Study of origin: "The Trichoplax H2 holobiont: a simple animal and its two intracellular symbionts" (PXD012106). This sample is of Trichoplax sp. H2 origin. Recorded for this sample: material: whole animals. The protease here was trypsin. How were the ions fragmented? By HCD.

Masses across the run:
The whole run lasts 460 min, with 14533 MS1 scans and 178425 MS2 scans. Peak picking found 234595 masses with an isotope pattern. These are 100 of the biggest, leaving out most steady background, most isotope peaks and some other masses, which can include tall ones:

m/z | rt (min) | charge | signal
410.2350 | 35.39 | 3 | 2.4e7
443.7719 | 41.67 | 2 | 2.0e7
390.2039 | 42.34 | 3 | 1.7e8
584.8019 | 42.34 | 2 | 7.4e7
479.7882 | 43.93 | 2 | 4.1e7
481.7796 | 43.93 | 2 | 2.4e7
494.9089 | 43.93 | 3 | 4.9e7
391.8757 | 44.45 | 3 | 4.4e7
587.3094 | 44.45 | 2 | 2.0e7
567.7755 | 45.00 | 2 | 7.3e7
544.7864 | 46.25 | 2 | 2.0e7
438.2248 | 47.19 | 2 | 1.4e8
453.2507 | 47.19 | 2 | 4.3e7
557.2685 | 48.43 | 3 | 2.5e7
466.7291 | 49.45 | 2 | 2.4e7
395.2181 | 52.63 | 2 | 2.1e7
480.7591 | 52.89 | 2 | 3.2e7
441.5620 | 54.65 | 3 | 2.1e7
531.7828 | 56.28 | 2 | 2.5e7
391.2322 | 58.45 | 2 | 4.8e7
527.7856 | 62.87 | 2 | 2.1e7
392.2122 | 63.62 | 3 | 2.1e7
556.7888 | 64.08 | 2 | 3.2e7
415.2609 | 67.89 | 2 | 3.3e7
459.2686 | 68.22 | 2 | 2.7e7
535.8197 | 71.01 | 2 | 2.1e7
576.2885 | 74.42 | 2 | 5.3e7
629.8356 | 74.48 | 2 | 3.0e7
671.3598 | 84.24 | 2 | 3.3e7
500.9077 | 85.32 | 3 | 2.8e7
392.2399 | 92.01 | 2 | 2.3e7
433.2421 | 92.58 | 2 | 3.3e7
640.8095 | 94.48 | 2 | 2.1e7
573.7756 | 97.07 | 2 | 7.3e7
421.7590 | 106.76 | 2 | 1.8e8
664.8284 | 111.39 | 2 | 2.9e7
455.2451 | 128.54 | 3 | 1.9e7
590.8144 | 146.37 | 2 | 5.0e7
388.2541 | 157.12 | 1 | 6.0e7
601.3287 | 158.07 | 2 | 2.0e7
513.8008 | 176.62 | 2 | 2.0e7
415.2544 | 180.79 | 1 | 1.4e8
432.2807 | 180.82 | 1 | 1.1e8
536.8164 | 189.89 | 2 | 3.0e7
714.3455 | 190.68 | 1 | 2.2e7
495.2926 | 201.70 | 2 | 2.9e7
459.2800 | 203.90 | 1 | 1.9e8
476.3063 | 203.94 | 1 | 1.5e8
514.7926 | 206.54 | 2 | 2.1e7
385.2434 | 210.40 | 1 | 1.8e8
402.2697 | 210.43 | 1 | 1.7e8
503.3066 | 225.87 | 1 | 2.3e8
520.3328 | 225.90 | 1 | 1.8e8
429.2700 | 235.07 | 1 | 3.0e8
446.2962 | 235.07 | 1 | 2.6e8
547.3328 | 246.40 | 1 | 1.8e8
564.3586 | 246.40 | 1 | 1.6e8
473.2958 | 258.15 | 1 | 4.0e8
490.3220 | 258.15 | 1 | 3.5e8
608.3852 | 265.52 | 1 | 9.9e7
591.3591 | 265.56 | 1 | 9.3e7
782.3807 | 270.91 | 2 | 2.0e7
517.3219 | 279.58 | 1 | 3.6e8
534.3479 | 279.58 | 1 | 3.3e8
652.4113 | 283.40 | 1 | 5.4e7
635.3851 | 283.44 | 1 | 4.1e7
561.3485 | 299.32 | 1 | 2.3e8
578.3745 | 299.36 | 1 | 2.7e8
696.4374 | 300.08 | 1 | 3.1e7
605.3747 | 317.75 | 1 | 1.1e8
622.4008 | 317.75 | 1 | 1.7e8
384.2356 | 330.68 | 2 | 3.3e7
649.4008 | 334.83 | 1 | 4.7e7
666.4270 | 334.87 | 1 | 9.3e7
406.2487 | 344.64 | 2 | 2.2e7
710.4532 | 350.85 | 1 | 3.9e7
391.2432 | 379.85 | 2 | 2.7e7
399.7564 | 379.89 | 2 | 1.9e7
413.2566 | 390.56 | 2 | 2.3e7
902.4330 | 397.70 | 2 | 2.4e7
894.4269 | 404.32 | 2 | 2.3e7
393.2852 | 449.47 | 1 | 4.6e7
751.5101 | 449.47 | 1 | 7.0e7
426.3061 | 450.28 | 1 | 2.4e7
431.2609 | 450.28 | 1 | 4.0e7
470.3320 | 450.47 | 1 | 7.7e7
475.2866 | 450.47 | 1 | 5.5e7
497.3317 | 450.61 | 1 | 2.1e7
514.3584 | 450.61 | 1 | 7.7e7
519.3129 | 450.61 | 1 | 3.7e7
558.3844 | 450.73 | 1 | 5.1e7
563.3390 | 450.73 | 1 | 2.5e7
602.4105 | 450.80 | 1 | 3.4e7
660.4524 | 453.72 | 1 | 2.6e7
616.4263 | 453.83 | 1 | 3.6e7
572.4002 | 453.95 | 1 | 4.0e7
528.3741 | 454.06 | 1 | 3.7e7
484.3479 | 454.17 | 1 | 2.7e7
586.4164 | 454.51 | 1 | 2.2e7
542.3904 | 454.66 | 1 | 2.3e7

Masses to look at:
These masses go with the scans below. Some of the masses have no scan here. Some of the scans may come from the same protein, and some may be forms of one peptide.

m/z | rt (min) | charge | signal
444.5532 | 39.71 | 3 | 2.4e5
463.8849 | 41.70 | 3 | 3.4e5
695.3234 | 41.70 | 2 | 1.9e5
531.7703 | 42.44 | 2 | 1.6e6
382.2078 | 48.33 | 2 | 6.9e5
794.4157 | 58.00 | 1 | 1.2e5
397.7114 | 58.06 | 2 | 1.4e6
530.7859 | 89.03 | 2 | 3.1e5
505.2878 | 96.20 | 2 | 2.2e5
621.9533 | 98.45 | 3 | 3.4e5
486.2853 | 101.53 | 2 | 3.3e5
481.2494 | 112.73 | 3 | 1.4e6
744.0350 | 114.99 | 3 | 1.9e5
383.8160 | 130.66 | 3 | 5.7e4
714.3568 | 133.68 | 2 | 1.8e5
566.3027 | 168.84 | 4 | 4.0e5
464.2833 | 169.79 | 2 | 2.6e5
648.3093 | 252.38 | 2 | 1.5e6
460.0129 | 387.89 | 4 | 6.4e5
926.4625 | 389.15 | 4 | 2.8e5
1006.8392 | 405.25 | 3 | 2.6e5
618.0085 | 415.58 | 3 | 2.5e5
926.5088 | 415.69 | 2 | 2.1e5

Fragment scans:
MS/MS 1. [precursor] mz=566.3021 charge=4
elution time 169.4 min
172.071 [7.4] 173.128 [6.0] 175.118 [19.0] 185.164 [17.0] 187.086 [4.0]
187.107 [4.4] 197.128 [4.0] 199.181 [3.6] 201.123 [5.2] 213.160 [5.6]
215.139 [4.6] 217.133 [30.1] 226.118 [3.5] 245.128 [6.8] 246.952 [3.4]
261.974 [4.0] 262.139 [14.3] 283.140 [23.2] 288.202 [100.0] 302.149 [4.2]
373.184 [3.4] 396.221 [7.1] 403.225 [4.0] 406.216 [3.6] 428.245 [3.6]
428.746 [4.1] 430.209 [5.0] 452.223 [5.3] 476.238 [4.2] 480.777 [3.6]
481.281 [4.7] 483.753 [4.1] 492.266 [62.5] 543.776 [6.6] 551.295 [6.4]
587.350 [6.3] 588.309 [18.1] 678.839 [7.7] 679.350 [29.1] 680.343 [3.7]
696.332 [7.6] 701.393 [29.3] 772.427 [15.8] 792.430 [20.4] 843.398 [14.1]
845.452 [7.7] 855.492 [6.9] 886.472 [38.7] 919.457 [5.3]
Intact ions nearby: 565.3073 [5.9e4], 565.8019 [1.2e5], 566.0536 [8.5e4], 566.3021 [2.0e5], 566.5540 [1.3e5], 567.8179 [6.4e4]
Explained peaks: b6+ = 679.350 | b7+ = 792.430 | y2+ = 262.139 | y13++ = 678.839 | y10++ = 543.776 | b5+ = 551.295 | a2+ = 173.128 | b4+ = 452.223 | b2+ = 201.123 | y4+ = 476.238
Possible peptides:
#1 SINHVQLLGNVGNDPVKVDDK at M+1 [probable, 90%]
Source protein: Single-stranded DNA-binding protein (TRIADDRAFT_61842, B3SC42, Trichoplax adhaerens)

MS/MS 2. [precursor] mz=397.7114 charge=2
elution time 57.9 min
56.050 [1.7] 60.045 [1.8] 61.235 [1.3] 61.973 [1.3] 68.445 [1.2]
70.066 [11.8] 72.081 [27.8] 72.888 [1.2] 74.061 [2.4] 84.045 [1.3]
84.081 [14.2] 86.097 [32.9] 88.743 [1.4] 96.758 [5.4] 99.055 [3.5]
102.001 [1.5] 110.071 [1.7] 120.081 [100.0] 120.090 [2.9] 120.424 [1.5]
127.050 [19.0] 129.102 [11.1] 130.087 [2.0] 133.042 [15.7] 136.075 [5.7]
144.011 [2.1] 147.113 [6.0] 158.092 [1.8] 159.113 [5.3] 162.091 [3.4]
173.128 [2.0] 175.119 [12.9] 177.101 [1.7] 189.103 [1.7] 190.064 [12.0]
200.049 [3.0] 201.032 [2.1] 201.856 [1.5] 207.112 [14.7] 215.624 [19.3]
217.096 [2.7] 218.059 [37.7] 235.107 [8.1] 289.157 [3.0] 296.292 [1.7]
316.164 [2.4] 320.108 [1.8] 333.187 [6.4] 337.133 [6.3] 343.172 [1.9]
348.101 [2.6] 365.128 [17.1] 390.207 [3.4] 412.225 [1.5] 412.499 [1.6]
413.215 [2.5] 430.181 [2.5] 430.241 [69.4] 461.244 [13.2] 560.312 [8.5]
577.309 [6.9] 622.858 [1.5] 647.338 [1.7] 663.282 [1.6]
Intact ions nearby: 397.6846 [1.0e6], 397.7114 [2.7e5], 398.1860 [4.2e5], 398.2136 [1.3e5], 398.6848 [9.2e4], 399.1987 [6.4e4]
Explained peaks: Imm-F = 120.081 | Imm-V = 72.081 | a2+ = 207.112 | y4+ = 461.244 | y1+ = 175.119 | y5+ = 560.312 | b2+ = 235.107 | y3+ = 390.207 | y2+ = 289.157 | b2-H2O+ = 217.096 | Imm-T = 74.061 | b3-H2O+ = 316.164 | Imm-S = 60.045 | y1-NH3+ = 158.092 | y6+ = 647.338
Possible peptides:
#1 FSVATNR [confident, 99%]
Source protein: Single-stranded DNA-binding protein (TRIADDRAFT_61842, B3SC42, Trichoplax adhaerens)

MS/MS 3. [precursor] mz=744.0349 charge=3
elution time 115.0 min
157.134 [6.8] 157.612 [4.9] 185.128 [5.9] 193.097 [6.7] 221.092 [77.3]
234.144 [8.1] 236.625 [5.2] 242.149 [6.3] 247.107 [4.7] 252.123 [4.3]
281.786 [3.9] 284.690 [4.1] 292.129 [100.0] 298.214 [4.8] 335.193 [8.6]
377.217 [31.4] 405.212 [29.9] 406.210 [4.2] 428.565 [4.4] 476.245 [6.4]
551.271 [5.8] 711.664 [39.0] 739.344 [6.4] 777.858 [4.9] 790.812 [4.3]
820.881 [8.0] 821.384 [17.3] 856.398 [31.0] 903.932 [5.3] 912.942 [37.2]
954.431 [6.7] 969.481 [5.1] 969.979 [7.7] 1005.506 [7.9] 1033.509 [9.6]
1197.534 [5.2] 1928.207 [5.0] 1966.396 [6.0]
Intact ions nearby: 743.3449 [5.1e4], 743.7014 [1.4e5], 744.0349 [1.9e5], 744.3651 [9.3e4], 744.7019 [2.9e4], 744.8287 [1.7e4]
Explained peaks: b3+ = 292.129 | b2+ = 221.092 | y17++ = 912.942 | a4+ = 377.217 | y16++ = 856.398 | b4+ = 405.212 | y15++ M+1 = 821.384 | y20++ = 1033.509 | y3+ = 335.193 | y2+ = 234.144 | y15++ = 820.881 | y18++ M+1 = 969.979 | int. AI-CO = 157.134 | y9+ = 954.431 | a2+ = 193.097 | y7+ = 739.344 | int. GAI = 242.149 | int. AI = 185.128 | y5+ = 551.271 | y17-H2O++ = 903.932 | y18++ = 969.481 | int. AII = 298.214
Possible peptides:
#1 YGAIIASENIDKSQSTSETSK at M+1 [confident, 99%]
Source protein: Elongation factor Ts, mitochondrial (TRIADDRAFT_23029, B3RRU7, Trichoplax adhaerens)

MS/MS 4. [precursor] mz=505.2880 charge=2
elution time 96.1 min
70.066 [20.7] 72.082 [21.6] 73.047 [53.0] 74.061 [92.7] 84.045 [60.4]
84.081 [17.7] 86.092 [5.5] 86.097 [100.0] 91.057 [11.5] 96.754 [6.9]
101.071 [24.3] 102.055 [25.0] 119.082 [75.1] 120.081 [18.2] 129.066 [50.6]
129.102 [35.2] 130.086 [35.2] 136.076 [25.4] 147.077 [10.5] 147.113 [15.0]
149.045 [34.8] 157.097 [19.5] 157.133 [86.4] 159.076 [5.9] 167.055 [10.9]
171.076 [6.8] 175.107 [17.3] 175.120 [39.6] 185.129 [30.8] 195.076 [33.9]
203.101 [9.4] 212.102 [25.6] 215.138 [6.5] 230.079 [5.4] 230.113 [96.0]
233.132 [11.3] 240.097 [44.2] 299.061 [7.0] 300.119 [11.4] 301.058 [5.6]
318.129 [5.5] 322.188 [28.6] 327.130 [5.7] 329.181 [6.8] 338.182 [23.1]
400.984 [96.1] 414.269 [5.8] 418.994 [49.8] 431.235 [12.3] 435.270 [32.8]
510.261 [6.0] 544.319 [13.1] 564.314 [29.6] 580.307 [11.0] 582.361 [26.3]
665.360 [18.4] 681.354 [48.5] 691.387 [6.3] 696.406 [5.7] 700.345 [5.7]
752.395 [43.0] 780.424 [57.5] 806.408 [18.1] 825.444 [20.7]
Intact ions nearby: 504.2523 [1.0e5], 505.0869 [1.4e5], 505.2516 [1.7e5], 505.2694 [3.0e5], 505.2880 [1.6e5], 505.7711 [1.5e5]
Explained peaks: Imm-L/I = 86.097 | a2+ = 157.133 | Imm-E-H2O = 84.045 | y1-NH3+ = 130.086 | y1-H2O+ = 129.102 | b2+ = 185.129 | y6+ = 582.361 | Imm-E = 102.055 | Imm-P = 70.066 | y8+ = 825.444 | Imm-K-NH3 = 84.081 | y1+ = 147.113 | y4+ = 414.269 | y7+ = 696.406
Possible peptides:
#1 AIENPAGPLK [confident, 99%]
Source protein: JmjC domain-containing protein (TRIADDRAFT_52144, B3RLW3, Trichoplax adhaerens)
Likely co-fragmented peptide: TQVTIEYR/2 at m/z 505.27, with y1+ = 175.120 | b2+ = 230.113 | b3+ = 329.181 | y2+ = 338.182 | y4+ = 580.307 | y5+ = 681.354 | y6+ = 780.424

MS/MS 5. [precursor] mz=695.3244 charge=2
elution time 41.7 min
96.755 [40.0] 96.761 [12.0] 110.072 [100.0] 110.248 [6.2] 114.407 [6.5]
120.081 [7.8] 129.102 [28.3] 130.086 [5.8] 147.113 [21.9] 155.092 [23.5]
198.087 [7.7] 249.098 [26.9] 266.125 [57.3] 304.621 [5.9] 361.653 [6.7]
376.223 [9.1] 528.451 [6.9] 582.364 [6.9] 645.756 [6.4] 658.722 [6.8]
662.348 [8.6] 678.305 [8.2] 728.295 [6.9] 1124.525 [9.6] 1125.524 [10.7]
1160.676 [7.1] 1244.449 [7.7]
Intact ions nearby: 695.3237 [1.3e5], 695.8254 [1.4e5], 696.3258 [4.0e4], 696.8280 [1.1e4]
Explained peaks: Imm-H = 110.072 | b2+ = 266.125 | y1-H2O+ = 129.102 | b2-NH3+ = 249.098 | y1+ = 147.113 | y10+ M+1 = 1125.524 | y10+ = 1124.525 | y3+ = 376.223 | y6+ = 662.348 | Imm-F = 120.081 | b6+ = 728.295 | y1-NH3+ = 130.086
Possible peptides:
#1 HQEFADTANTQK [probable, 90%]
Source protein: Structural maintenance of chromosomes protein 3 (TRIADDRAFT_64300, B3S903, Trichoplax adhaerens)

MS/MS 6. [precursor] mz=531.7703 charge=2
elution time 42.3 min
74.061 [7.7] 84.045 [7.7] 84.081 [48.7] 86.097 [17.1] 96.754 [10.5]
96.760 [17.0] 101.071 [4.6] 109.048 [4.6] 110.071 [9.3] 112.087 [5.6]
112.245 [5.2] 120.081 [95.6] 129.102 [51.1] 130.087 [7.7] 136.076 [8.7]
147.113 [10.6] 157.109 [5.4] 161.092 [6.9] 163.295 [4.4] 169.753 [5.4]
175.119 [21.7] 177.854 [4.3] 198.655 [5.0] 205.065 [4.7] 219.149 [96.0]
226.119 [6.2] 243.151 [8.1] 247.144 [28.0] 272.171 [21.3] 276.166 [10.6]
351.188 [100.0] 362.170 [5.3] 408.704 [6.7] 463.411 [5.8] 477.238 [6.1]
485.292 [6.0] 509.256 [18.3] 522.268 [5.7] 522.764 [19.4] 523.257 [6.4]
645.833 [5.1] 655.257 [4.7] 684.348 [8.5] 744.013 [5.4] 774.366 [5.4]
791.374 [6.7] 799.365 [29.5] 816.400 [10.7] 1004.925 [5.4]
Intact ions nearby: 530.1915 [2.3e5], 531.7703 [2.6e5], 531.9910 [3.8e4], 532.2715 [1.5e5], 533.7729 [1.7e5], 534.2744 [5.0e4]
Explained peaks: y6++ = 351.188 | a2+ = 219.149 | Imm-F = 120.081 | y7-NH3+ = 799.365 | b2+ = 247.144 | y1+ = 175.119 | y2+ = 272.171 | prec-H2O++ = 522.764 | y7+ = 816.400 | y6-NH3+ = 684.348 | y4++ = 243.151 | Imm-E-H2O = 84.045 | y7++ = 408.704 | b7+ = 791.374 | prec-NH3++ = 523.257 | y4+ = 485.292 | Imm-R-NH3 = 112.087 | y1-H2O+ = 157.109 | b3+ = 362.170
Possible peptides:
#1 FVDSEGRPR [confident, 98%]
Source protein: Single-stranded DNA-binding protein (TRIADDRAFT_61842, B3SC42, Trichoplax adhaerens)

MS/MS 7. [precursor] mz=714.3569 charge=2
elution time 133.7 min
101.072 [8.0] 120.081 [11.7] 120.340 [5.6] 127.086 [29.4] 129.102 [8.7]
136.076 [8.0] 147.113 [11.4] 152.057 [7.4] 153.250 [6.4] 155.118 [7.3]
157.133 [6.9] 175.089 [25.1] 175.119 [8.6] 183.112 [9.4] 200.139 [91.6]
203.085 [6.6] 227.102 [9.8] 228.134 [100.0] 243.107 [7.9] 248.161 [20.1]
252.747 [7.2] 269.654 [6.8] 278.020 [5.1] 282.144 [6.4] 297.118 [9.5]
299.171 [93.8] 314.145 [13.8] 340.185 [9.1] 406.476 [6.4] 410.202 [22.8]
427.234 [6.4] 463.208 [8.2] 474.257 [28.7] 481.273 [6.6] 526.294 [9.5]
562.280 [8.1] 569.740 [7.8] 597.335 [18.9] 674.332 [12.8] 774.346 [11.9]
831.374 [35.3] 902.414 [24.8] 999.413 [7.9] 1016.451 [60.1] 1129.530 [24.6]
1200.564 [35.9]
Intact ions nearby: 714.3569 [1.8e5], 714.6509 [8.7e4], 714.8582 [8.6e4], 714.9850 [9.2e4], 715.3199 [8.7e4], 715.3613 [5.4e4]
Explained peaks: b2+ = 228.134 | b3+ = 299.171 | a2+ = 200.139 | y9+ = 1016.451 | y11+ = 1200.564 | y7+ = 831.374 | y8+ = 902.414 | y10+ = 1129.530 | b6+ = 597.335 | y6+ = 774.346 | b5+ = 526.294 | y1+ = 175.119 | y3+ = 463.208 | y4+ = 562.280 | Imm-Q = 101.072 | int. NAG = 243.107 | y9-NH3+ = 999.413 | b3-NH3+ = 282.144
Possible peptides:
#1 NIAINAGPDVC(+57.02)QR [confident, 99%]
Source protein: SYO1-like TPR repeats domain-containing protein (TRIADDRAFT_59888, B3S6Q4, Trichoplax adhaerens)

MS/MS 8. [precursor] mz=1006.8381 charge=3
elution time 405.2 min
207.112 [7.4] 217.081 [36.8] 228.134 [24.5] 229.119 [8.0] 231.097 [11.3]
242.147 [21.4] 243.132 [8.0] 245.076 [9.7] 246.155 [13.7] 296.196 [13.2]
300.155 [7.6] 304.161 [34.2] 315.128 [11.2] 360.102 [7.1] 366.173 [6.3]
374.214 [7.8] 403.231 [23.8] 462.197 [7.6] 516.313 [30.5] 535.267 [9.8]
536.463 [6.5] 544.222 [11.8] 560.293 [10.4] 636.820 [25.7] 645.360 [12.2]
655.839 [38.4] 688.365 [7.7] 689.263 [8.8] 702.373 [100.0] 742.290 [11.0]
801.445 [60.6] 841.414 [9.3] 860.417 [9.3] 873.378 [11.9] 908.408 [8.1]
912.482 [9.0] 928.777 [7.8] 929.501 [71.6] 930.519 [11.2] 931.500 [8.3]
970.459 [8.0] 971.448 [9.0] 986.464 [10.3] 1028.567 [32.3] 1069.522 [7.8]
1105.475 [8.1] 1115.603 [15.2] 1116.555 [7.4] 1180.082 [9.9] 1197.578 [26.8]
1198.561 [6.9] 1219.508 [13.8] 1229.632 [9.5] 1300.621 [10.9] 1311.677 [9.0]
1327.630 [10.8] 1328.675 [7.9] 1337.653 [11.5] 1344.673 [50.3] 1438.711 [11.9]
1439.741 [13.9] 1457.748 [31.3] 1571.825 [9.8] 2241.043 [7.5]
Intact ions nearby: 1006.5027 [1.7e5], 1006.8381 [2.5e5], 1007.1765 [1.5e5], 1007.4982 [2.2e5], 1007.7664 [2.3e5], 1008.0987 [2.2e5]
Explained peaks: y6+ = 702.373 | y8+ = 929.501 | y7+ = 801.445 | y12+ = 1344.673 | b2+ = 217.081 | y2+ = 304.161 | y9+ = 1028.567 | y13+ = 1457.748 | y4+ = 516.313 | int. VQ = 228.134 | y3+ = 403.231 | y10+ = 1115.603 | y13-H2O+ = 1439.741 | y5+ = 645.360 | b8+ = 873.378 | int. DQA = 315.128 | b7-H2O+ = 742.290 | y12-NH3+ = 1327.630 | b9+ = 986.464 | int. DE = 245.076 | y11+ = 1229.632 | y8-NH3+ = 912.482 | b6+ = 689.263 | int. EI = 243.132 | int. ID = 229.119 | int. DAL = 300.155 | int. DQAF = 462.197 | int. DED = 360.102
Possible peptides:
#1 SEIDEDALLDQAFLLDNSVQVGELVER at M+1 [confident, 99%]
Source protein: Elongation factor Ts, mitochondrial (TRIADDRAFT_23029, B3RRU7, Trichoplax adhaerens)

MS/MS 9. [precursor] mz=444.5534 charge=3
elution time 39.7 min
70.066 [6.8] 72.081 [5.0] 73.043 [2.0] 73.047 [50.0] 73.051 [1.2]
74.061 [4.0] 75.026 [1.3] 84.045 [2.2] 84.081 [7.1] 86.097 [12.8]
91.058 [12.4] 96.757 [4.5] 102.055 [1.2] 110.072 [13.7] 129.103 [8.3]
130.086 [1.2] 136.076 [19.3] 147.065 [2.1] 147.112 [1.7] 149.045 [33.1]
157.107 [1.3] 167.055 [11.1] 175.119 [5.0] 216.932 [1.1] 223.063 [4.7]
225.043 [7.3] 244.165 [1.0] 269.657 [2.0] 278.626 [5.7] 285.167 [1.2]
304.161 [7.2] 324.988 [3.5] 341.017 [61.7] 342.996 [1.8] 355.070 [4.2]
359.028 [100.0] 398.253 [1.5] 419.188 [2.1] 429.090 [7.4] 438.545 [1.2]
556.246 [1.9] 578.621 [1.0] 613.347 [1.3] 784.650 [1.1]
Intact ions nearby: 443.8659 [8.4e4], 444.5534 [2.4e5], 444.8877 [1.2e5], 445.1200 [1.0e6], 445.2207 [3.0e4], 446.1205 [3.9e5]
Explained peaks: Imm-Y = 136.076 | Imm-H = 110.072 | Imm-L/I = 86.097 | y2+ = 304.161 | y4++ = 278.626 | y1+ = 175.119 | Imm-T = 74.061 | Imm-E-H2O = 84.045 | y3+ = 419.188 | b6-H2O++ = 269.657 | y4+ = 556.246 | b4+ = 398.253 | y1-H2O+ = 157.107 | b7+ = 613.347 | b3+ = 285.167 | Imm-E = 102.055 | prec-H2O+++ = 438.545
Possible peptides:
#1 RGALTGGYHDER [confident, 99%]
Source protein: Structural maintenance of chromosomes protein 3 (TRIADDRAFT_64300, B3S903, Trichoplax adhaerens)

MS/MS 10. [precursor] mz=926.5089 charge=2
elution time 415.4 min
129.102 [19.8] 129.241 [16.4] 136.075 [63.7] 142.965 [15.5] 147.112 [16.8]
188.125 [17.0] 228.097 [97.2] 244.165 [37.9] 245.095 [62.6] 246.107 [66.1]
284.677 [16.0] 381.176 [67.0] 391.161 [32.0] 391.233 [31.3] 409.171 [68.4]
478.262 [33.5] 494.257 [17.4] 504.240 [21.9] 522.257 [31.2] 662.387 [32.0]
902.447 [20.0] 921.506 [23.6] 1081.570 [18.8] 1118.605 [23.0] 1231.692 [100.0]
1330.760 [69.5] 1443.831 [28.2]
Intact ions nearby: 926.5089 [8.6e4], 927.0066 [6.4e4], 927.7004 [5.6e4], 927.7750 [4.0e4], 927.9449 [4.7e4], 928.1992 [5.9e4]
Explained peaks: y11+ = 1231.692 | b3-H2O+ = 228.097 | y12+ = 1330.760 | b4+ = 409.171 | a4+ = 381.176 | b3+ = 246.107 | Imm-Y = 136.075 | y2+ = 244.165 | y4+ = 478.262 | b4-H2O+ = 391.161 | y6+ = 662.387 | y3+ = 391.233 | b5+ = 522.257 | y13+ = 1443.831 | y10+ = 1118.605 | b5-H2O+ = 504.240 | y1-H2O+ = 129.102 | a5+ = 494.257 | y1+ = 147.112
Possible peptides:
#1 SSAYIVLDDLIALSFPK [confident, 99%]
Source protein: Single-stranded DNA-binding protein (TRIADDRAFT_61842, B3SC42, Trichoplax adhaerens)

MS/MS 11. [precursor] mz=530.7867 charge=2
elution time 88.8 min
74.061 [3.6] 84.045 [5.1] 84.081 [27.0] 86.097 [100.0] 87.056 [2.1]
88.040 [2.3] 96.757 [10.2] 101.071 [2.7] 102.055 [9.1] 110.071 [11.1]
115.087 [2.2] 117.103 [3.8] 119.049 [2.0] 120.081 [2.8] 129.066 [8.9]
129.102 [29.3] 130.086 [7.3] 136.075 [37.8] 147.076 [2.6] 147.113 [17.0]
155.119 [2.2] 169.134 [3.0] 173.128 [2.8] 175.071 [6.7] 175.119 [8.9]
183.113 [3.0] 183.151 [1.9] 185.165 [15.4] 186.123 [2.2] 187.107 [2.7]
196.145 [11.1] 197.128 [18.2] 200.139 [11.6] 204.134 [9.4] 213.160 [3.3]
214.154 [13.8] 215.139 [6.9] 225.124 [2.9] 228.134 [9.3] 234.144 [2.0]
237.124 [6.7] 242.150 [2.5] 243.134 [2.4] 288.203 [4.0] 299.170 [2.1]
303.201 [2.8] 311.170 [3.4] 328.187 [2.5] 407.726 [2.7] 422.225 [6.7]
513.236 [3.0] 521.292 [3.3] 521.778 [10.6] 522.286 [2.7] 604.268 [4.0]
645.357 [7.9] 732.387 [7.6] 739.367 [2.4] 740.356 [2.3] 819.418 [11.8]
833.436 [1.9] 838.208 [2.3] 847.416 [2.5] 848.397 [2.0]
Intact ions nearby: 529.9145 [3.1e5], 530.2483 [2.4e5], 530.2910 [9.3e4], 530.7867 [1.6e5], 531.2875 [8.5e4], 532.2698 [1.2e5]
Explained peaks: Imm-L/I = 86.097 | y1-H2O+ = 129.102 | Imm-K-NH3 = 84.081 | y1+ = 147.113 | a2+ = 214.154 | y8+ = 819.418 | prec-H2O++ = 521.778 | y2+ = 204.134 | y6+ = 645.357 | y7+ = 732.387 | y1-NH3+ = 130.086 | Imm-Q-NH3 = 84.045 | b3-H2O+ = 311.170 | b2-NH3+ = 225.124 | y3+ = 303.201 | y2-NH3+ = 187.107 | a1+ = 101.071 | b2+ = 242.150 | b7-H2O+ = 740.356 | Imm-D = 88.040 | y2-H2O+ = 186.123 | Imm-N = 87.056
Possible peptides:
#1 QISSDLNVGK [confident, 99%]
Source protein: Elongation factor Ts, mitochondrial (TRIADDRAFT_23029, B3RRU7, Trichoplax adhaerens)

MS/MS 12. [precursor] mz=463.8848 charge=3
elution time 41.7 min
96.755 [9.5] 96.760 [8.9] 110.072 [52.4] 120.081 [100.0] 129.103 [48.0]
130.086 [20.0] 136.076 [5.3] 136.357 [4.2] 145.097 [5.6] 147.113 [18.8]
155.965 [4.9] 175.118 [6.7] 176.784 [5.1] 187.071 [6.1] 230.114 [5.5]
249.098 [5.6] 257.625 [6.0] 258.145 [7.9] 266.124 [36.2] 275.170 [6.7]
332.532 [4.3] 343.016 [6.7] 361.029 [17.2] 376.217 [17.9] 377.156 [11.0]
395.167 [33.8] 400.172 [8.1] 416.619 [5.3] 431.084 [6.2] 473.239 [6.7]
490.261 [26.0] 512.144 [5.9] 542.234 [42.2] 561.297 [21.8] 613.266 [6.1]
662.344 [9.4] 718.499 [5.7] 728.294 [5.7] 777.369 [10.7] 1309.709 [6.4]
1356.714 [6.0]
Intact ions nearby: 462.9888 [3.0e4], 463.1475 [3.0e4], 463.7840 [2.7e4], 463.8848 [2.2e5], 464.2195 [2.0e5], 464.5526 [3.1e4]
Same neutral mass as scan 5, in a different charge state and at about the same time. The peaks in common include that scan's b2+, b6+, y1+, y3+ and y6+.
Explained peaks: Imm-F = 120.081 | Imm-H = 110.072 | y1-H2O+ = 129.103 | b4+ = 542.234 | b2+ = 266.124 | b3+ = 395.167 | y4+ = 490.261 | y5+ = 561.297 | y1-NH3+ = 130.086 | y1+ = 147.113 | y3+ = 376.217 | b3-H2O+ = 377.156 | y7+ = 777.369 | y6+ = 662.344 | y2-NH3+ = 258.145 | y4-NH3+ = 473.239 | y2+ = 275.170 | b5+ = 613.266 | int. AD = 187.071 | b6+ = 728.294 | b2-NH3+ = 249.098 | int. TQ = 230.114
Possible peptides:
#1 HQEFADTANTQK [confident, 99%]
Source protein: Structural maintenance of chromosomes protein 3 (TRIADDRAFT_64300, B3S903, Trichoplax adhaerens)

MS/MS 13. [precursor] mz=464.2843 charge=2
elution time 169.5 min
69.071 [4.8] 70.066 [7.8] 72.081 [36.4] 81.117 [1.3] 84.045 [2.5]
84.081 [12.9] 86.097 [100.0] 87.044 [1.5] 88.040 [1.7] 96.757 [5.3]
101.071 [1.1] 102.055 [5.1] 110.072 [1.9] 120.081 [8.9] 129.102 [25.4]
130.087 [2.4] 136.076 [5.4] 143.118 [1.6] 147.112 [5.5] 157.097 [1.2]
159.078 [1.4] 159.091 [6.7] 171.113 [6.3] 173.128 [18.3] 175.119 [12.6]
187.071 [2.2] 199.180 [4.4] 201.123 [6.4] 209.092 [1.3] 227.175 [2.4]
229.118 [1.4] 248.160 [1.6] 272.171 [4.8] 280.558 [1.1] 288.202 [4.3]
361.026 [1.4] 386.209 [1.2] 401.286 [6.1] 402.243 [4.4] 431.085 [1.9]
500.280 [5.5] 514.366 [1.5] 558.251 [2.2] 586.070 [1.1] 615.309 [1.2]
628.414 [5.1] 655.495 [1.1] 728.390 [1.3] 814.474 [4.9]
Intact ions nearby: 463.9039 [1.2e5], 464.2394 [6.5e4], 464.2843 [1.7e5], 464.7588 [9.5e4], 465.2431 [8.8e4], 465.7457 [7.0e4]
Explained peaks: Imm-L/I = 86.097 | y1+ = 175.119 | b2+ = 171.113 | y3+ = 401.286 | y5+ = 628.414 | Imm-E = 102.055 | y7+ = 814.474 | int. LI-CO = 199.180 | y2+ = 288.202 | Imm-E-H2O = 84.045 | int. LI = 227.175 | int. GE = 187.071 | a2+ = 143.118 | y4+ = 514.366 | int. GE-CO = 159.078
Possible peptides:
#1 IGENLILR [confident, 98%]
Source protein: Elongation factor Ts, mitochondrial (TRIADDRAFT_23029, B3RRU7, Trichoplax adhaerens)

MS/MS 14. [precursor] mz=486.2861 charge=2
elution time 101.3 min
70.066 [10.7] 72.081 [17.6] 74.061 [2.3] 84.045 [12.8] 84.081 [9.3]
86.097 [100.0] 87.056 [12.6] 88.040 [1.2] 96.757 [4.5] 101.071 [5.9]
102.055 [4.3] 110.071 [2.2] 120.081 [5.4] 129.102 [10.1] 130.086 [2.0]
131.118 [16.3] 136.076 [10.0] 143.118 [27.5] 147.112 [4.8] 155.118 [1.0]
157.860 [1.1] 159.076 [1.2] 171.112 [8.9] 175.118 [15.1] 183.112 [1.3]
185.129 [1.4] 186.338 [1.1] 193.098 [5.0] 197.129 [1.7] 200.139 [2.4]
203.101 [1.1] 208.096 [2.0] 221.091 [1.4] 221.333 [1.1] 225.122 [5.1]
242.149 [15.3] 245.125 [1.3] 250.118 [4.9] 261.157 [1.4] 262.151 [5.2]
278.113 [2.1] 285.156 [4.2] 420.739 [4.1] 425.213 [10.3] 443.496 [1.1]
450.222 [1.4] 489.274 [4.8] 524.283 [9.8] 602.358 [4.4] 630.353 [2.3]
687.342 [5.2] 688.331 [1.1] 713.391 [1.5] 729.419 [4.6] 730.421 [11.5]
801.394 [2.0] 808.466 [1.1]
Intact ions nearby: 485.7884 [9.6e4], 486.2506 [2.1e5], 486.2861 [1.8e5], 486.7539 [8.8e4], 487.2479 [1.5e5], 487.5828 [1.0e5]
Explained peaks: Imm-L/I = 86.097 | b2+ = 242.149 | y1+ = 175.118 | Imm-Q-NH3 = 84.045 | Imm-N = 87.056 | y6+ = 730.421 | Imm-Q = 101.071 | y2+ = 262.151 | b2-NH3+ = 225.122 | y4+ = 489.274 | y5+ = 602.358 | y7-H2O++ = 420.739 | y6-NH3+ = 713.391 | y2-NH3+ = 245.125
Possible peptides:
#1 LQQLNLSR [confident, 98%]
Source protein: Elongation factor Ts, mitochondrial (TRIADDRAFT_23029, B3RRU7, Trichoplax adhaerens)

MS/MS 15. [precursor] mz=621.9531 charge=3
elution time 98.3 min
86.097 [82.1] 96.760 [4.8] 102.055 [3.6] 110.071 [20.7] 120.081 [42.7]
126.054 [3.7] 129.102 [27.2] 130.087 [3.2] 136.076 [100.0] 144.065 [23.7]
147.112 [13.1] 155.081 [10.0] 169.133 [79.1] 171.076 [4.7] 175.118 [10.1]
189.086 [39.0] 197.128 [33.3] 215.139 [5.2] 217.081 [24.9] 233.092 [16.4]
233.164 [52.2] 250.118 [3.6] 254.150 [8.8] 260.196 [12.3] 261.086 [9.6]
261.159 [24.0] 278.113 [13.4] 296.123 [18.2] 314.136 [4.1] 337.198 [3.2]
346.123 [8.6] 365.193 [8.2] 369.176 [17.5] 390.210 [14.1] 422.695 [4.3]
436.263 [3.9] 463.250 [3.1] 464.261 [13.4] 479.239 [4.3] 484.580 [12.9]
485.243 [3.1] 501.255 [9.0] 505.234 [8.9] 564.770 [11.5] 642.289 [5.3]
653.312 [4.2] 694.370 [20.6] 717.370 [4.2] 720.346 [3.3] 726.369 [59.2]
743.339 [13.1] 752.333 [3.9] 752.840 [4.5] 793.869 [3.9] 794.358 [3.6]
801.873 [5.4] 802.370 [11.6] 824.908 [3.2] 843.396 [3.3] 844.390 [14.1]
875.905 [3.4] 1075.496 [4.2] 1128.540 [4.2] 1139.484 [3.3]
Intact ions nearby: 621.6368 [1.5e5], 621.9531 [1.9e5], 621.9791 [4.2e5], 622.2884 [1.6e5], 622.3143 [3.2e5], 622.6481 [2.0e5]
Explained peaks: Imm-Y = 136.076 | Imm-L/I = 86.097 | Imm-H = 110.071 | y3+ = 390.210 | y7+ = 844.390 | b2+ = 278.113 | y6+ = 743.339 | y10++ = 564.770 | y1+ = 175.118 | b2-NH3+ = 261.086 | y4+ = 505.234 | int. SEE = 346.123 | y5+ = 642.289 | y8++ = 479.239 | y7++ = 422.695 | y10+ = 1128.540 | y14++ = 793.869 | a2+ = 250.118 | Imm-E = 102.055
Possible peptides:
#1 YNSEEIGNLTTHDSQR [confident, 99%]
Source protein: Elongation factor Ts, mitochondrial (TRIADDRAFT_23029, B3RRU7, Trichoplax adhaerens)

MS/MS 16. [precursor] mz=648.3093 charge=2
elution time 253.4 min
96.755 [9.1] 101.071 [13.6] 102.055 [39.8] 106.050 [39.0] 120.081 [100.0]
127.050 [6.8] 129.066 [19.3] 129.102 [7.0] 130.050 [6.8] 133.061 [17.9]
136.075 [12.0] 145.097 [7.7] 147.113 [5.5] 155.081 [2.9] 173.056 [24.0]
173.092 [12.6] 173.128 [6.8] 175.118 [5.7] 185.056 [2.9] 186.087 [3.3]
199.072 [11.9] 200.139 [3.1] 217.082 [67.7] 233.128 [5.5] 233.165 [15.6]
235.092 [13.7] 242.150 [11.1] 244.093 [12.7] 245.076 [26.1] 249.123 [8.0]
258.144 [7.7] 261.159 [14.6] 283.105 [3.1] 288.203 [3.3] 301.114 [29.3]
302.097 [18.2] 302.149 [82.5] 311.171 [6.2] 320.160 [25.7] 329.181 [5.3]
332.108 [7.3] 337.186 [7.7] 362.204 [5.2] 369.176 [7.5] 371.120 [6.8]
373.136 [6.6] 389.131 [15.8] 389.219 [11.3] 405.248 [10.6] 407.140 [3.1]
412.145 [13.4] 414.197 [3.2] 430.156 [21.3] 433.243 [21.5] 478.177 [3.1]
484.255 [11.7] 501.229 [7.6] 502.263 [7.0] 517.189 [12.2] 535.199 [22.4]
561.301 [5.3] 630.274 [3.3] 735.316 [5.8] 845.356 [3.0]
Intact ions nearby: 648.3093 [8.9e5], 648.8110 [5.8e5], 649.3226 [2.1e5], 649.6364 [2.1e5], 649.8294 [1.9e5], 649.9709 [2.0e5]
Explained peaks: nothing assigned
Possible peptides: unassigned

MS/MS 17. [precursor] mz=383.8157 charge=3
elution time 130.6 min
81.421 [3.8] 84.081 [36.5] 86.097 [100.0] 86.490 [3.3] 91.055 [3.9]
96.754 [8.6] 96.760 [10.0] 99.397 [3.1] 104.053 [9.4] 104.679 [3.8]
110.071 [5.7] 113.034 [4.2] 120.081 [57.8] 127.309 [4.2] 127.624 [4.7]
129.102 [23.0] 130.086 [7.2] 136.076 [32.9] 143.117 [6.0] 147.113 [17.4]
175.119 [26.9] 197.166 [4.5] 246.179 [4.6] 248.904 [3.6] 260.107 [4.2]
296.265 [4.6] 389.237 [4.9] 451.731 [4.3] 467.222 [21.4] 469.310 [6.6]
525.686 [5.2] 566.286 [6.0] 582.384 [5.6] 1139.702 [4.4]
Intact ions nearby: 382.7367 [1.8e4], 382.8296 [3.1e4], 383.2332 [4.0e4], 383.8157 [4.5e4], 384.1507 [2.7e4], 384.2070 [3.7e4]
Explained peaks: nothing assigned
Possible peptides: no confident match

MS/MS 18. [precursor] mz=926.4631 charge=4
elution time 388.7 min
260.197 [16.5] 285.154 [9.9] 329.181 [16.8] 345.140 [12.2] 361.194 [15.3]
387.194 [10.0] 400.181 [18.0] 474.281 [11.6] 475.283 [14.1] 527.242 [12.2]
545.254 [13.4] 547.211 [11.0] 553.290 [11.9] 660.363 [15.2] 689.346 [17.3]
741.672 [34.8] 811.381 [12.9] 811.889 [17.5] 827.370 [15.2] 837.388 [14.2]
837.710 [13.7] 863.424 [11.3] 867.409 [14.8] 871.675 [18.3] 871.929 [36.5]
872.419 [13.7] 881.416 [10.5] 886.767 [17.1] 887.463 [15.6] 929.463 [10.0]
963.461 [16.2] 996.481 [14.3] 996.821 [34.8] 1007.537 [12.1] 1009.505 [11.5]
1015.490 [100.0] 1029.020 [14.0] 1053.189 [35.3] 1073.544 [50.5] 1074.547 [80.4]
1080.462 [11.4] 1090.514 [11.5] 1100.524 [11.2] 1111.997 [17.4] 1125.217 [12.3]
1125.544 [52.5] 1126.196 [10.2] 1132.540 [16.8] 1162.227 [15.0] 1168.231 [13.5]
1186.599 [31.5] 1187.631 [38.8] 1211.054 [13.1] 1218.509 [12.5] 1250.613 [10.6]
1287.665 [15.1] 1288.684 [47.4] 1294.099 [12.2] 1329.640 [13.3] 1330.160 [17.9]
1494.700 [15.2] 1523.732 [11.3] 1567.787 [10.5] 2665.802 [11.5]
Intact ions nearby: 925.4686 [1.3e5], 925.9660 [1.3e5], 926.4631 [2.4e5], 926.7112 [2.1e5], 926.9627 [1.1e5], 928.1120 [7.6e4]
Explained peaks: y27+++ = 1015.490 | y30+++ M+1 = 1125.544 | y28+++ = 1053.189 | y26+++ M+1 = 996.821 | y20++ = 1186.599 | y23+++ = 886.767 | b3+ = 329.181 | y2+ = 260.197 | y26+++ = 996.481 | y17++ = 1029.020 | b5+ = 545.254 | y23++ = 1329.640 | y30+++ = 1125.217 | int. QSE = 345.140 | b5-H2O+ = 527.242 | y21++ = 1250.613
Possible peptides:
#1 SLQSEIGTDLASQLSDNDRQEAEKLNNEVQELK at M+1 [probable, 90%]
Source protein: Structural maintenance of chromosomes protein 3 (TRIADDRAFT_64300, B3S903, Trichoplax adhaerens)

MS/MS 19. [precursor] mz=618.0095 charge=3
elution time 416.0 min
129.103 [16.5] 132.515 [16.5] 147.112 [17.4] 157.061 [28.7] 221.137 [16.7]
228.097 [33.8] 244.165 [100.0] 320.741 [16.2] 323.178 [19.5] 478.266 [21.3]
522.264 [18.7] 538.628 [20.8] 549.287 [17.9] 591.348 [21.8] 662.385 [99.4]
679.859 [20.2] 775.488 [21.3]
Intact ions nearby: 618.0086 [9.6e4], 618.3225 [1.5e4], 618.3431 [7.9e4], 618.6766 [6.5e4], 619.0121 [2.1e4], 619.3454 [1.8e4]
The same neutral mass as scan 10, at another charge. The peaks in common include scan 10's y1+, y2+, y4+ and y6+.
Explained peaks: y2+ = 244.165 | y6+ = 662.385 | b3-H2O+ = 228.097 | b2-H2O+ = 157.061 | y5+ = 591.348 | y4+ = 478.266 | y1+ = 147.112 | y1-H2O+ = 129.103
Possible peptides:
#1 SSAYIVLDDLIALSFPK [probable, 90%]
Source protein: Single-stranded DNA-binding protein (TRIADDRAFT_61842, B3SC42, Trichoplax adhaerens)

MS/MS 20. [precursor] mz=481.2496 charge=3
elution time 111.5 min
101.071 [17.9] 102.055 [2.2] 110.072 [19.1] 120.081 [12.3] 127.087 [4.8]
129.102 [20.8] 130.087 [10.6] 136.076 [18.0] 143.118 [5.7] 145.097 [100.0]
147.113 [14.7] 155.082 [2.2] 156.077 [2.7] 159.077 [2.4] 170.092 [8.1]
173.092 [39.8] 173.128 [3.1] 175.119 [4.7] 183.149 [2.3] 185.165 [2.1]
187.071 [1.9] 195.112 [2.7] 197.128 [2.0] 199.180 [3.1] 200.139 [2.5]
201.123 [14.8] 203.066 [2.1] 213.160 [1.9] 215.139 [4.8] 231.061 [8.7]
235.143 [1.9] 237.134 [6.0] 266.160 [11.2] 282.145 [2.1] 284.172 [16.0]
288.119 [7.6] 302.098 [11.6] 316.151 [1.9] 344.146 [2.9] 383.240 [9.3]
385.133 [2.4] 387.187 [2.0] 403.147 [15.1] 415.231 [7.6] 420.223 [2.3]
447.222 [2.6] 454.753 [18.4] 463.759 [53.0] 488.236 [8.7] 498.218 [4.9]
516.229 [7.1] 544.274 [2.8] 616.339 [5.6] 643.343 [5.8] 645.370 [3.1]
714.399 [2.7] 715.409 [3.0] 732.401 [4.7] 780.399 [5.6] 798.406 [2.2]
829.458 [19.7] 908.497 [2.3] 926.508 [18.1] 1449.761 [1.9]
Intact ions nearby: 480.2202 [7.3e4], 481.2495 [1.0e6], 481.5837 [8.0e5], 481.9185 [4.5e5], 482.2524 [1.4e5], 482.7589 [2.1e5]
Explained peaks: nothing assigned
Possible peptides: no reliable match

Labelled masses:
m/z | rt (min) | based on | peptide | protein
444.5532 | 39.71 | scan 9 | RGALTGGYHDER | Structural maintenance of chromosomes protein 3 (B3S903)
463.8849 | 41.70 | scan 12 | HQEFADTANTQK | Structural maintenance of chromosomes protein 3 (B3S903)
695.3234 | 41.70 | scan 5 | HQEFADTANTQK | Structural maintenance of chromosomes protein 3 (B3S903)
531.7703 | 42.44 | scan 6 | FVDSEGRPR | Single-stranded DNA-binding protein (B3SC42)
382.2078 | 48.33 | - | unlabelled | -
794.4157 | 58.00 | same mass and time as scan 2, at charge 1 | FSVATNR | Single-stranded DNA-binding protein (B3SC42)
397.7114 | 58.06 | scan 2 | FSVATNR | Single-stranded DNA-binding protein (B3SC42)
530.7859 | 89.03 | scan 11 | QISSDLNVGK | Elongation factor Ts, mitochondrial (B3RRU7)
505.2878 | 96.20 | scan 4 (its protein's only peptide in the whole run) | AIENPAGPLK | JmjC domain-containing protein (B3RLW3) (rests on one peptide)
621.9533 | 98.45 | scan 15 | YNSEEIGNLTTHDSQR | Elongation factor Ts, mitochondrial (B3RRU7)
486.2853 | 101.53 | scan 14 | LQQLNLSR | Elongation factor Ts, mitochondrial (B3RRU7)
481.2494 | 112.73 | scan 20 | unlabelled | -
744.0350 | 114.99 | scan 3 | YGAIIASENIDKSQSTSETSK at M+1 | Elongation factor Ts, mitochondrial (B3RRU7)
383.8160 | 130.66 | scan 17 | unlabelled | -
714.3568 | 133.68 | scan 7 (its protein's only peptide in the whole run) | NIAINAGPDVC(+57.02)QR | SYO1-like TPR repeats domain-containing protein (B3S6Q4) (rests on one peptide)
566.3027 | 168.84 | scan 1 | SINHVQLLGNVGNDPVKVDDK at M+1 | Single-stranded DNA-binding protein (B3SC42)
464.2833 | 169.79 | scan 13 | IGENLILR | Elongation factor Ts, mitochondrial (B3RRU7)
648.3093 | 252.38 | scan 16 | unlabelled | -
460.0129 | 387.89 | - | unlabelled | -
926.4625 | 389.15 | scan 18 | SLQSEIGTDLASQLSDNDRQEAEKLNNEVQELK at M+1 | Structural maintenance of chromosomes protein 3 (B3S903)
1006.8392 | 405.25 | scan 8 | SEIDEDALLDQAFLLDNSVQVGELVER at M+1 | Elongation factor Ts, mitochondrial (B3RRU7)
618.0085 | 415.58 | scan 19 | SSAYIVLDDLIALSFPK | Single-stranded DNA-binding protein (B3SC42)
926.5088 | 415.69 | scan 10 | SSAYIVLDDLIALSFPK | Single-stranded DNA-binding protein (B3SC42)

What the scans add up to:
- Scans 1, 2, 6, 10 and 19: 4 peptides of Single-stranded DNA-binding protein (TRIADDRAFT_61842, B3SC42, Trichoplax adhaerens). These scans cover residues 251-271, 275-281 and 334-359 of its 375 residues.
- Scans 3, 8, 11, 13, 14 and 15: 6 peptides of Elongation factor Ts, mitochondrial (TRIADDRAFT_23029, B3RRU7, Trichoplax adhaerens). These scans cover residues 129-144, 157-164, 187-225 and 246-272 of its 293 residues.
- Scans 5, 9, 12 and 18: 3 peptides of Structural maintenance of chromosomes protein 3 (TRIADDRAFT_64300, B3S903, Trichoplax adhaerens). These scans cover residues 233-244, 532-543 and 609-641 of its 1038 residues.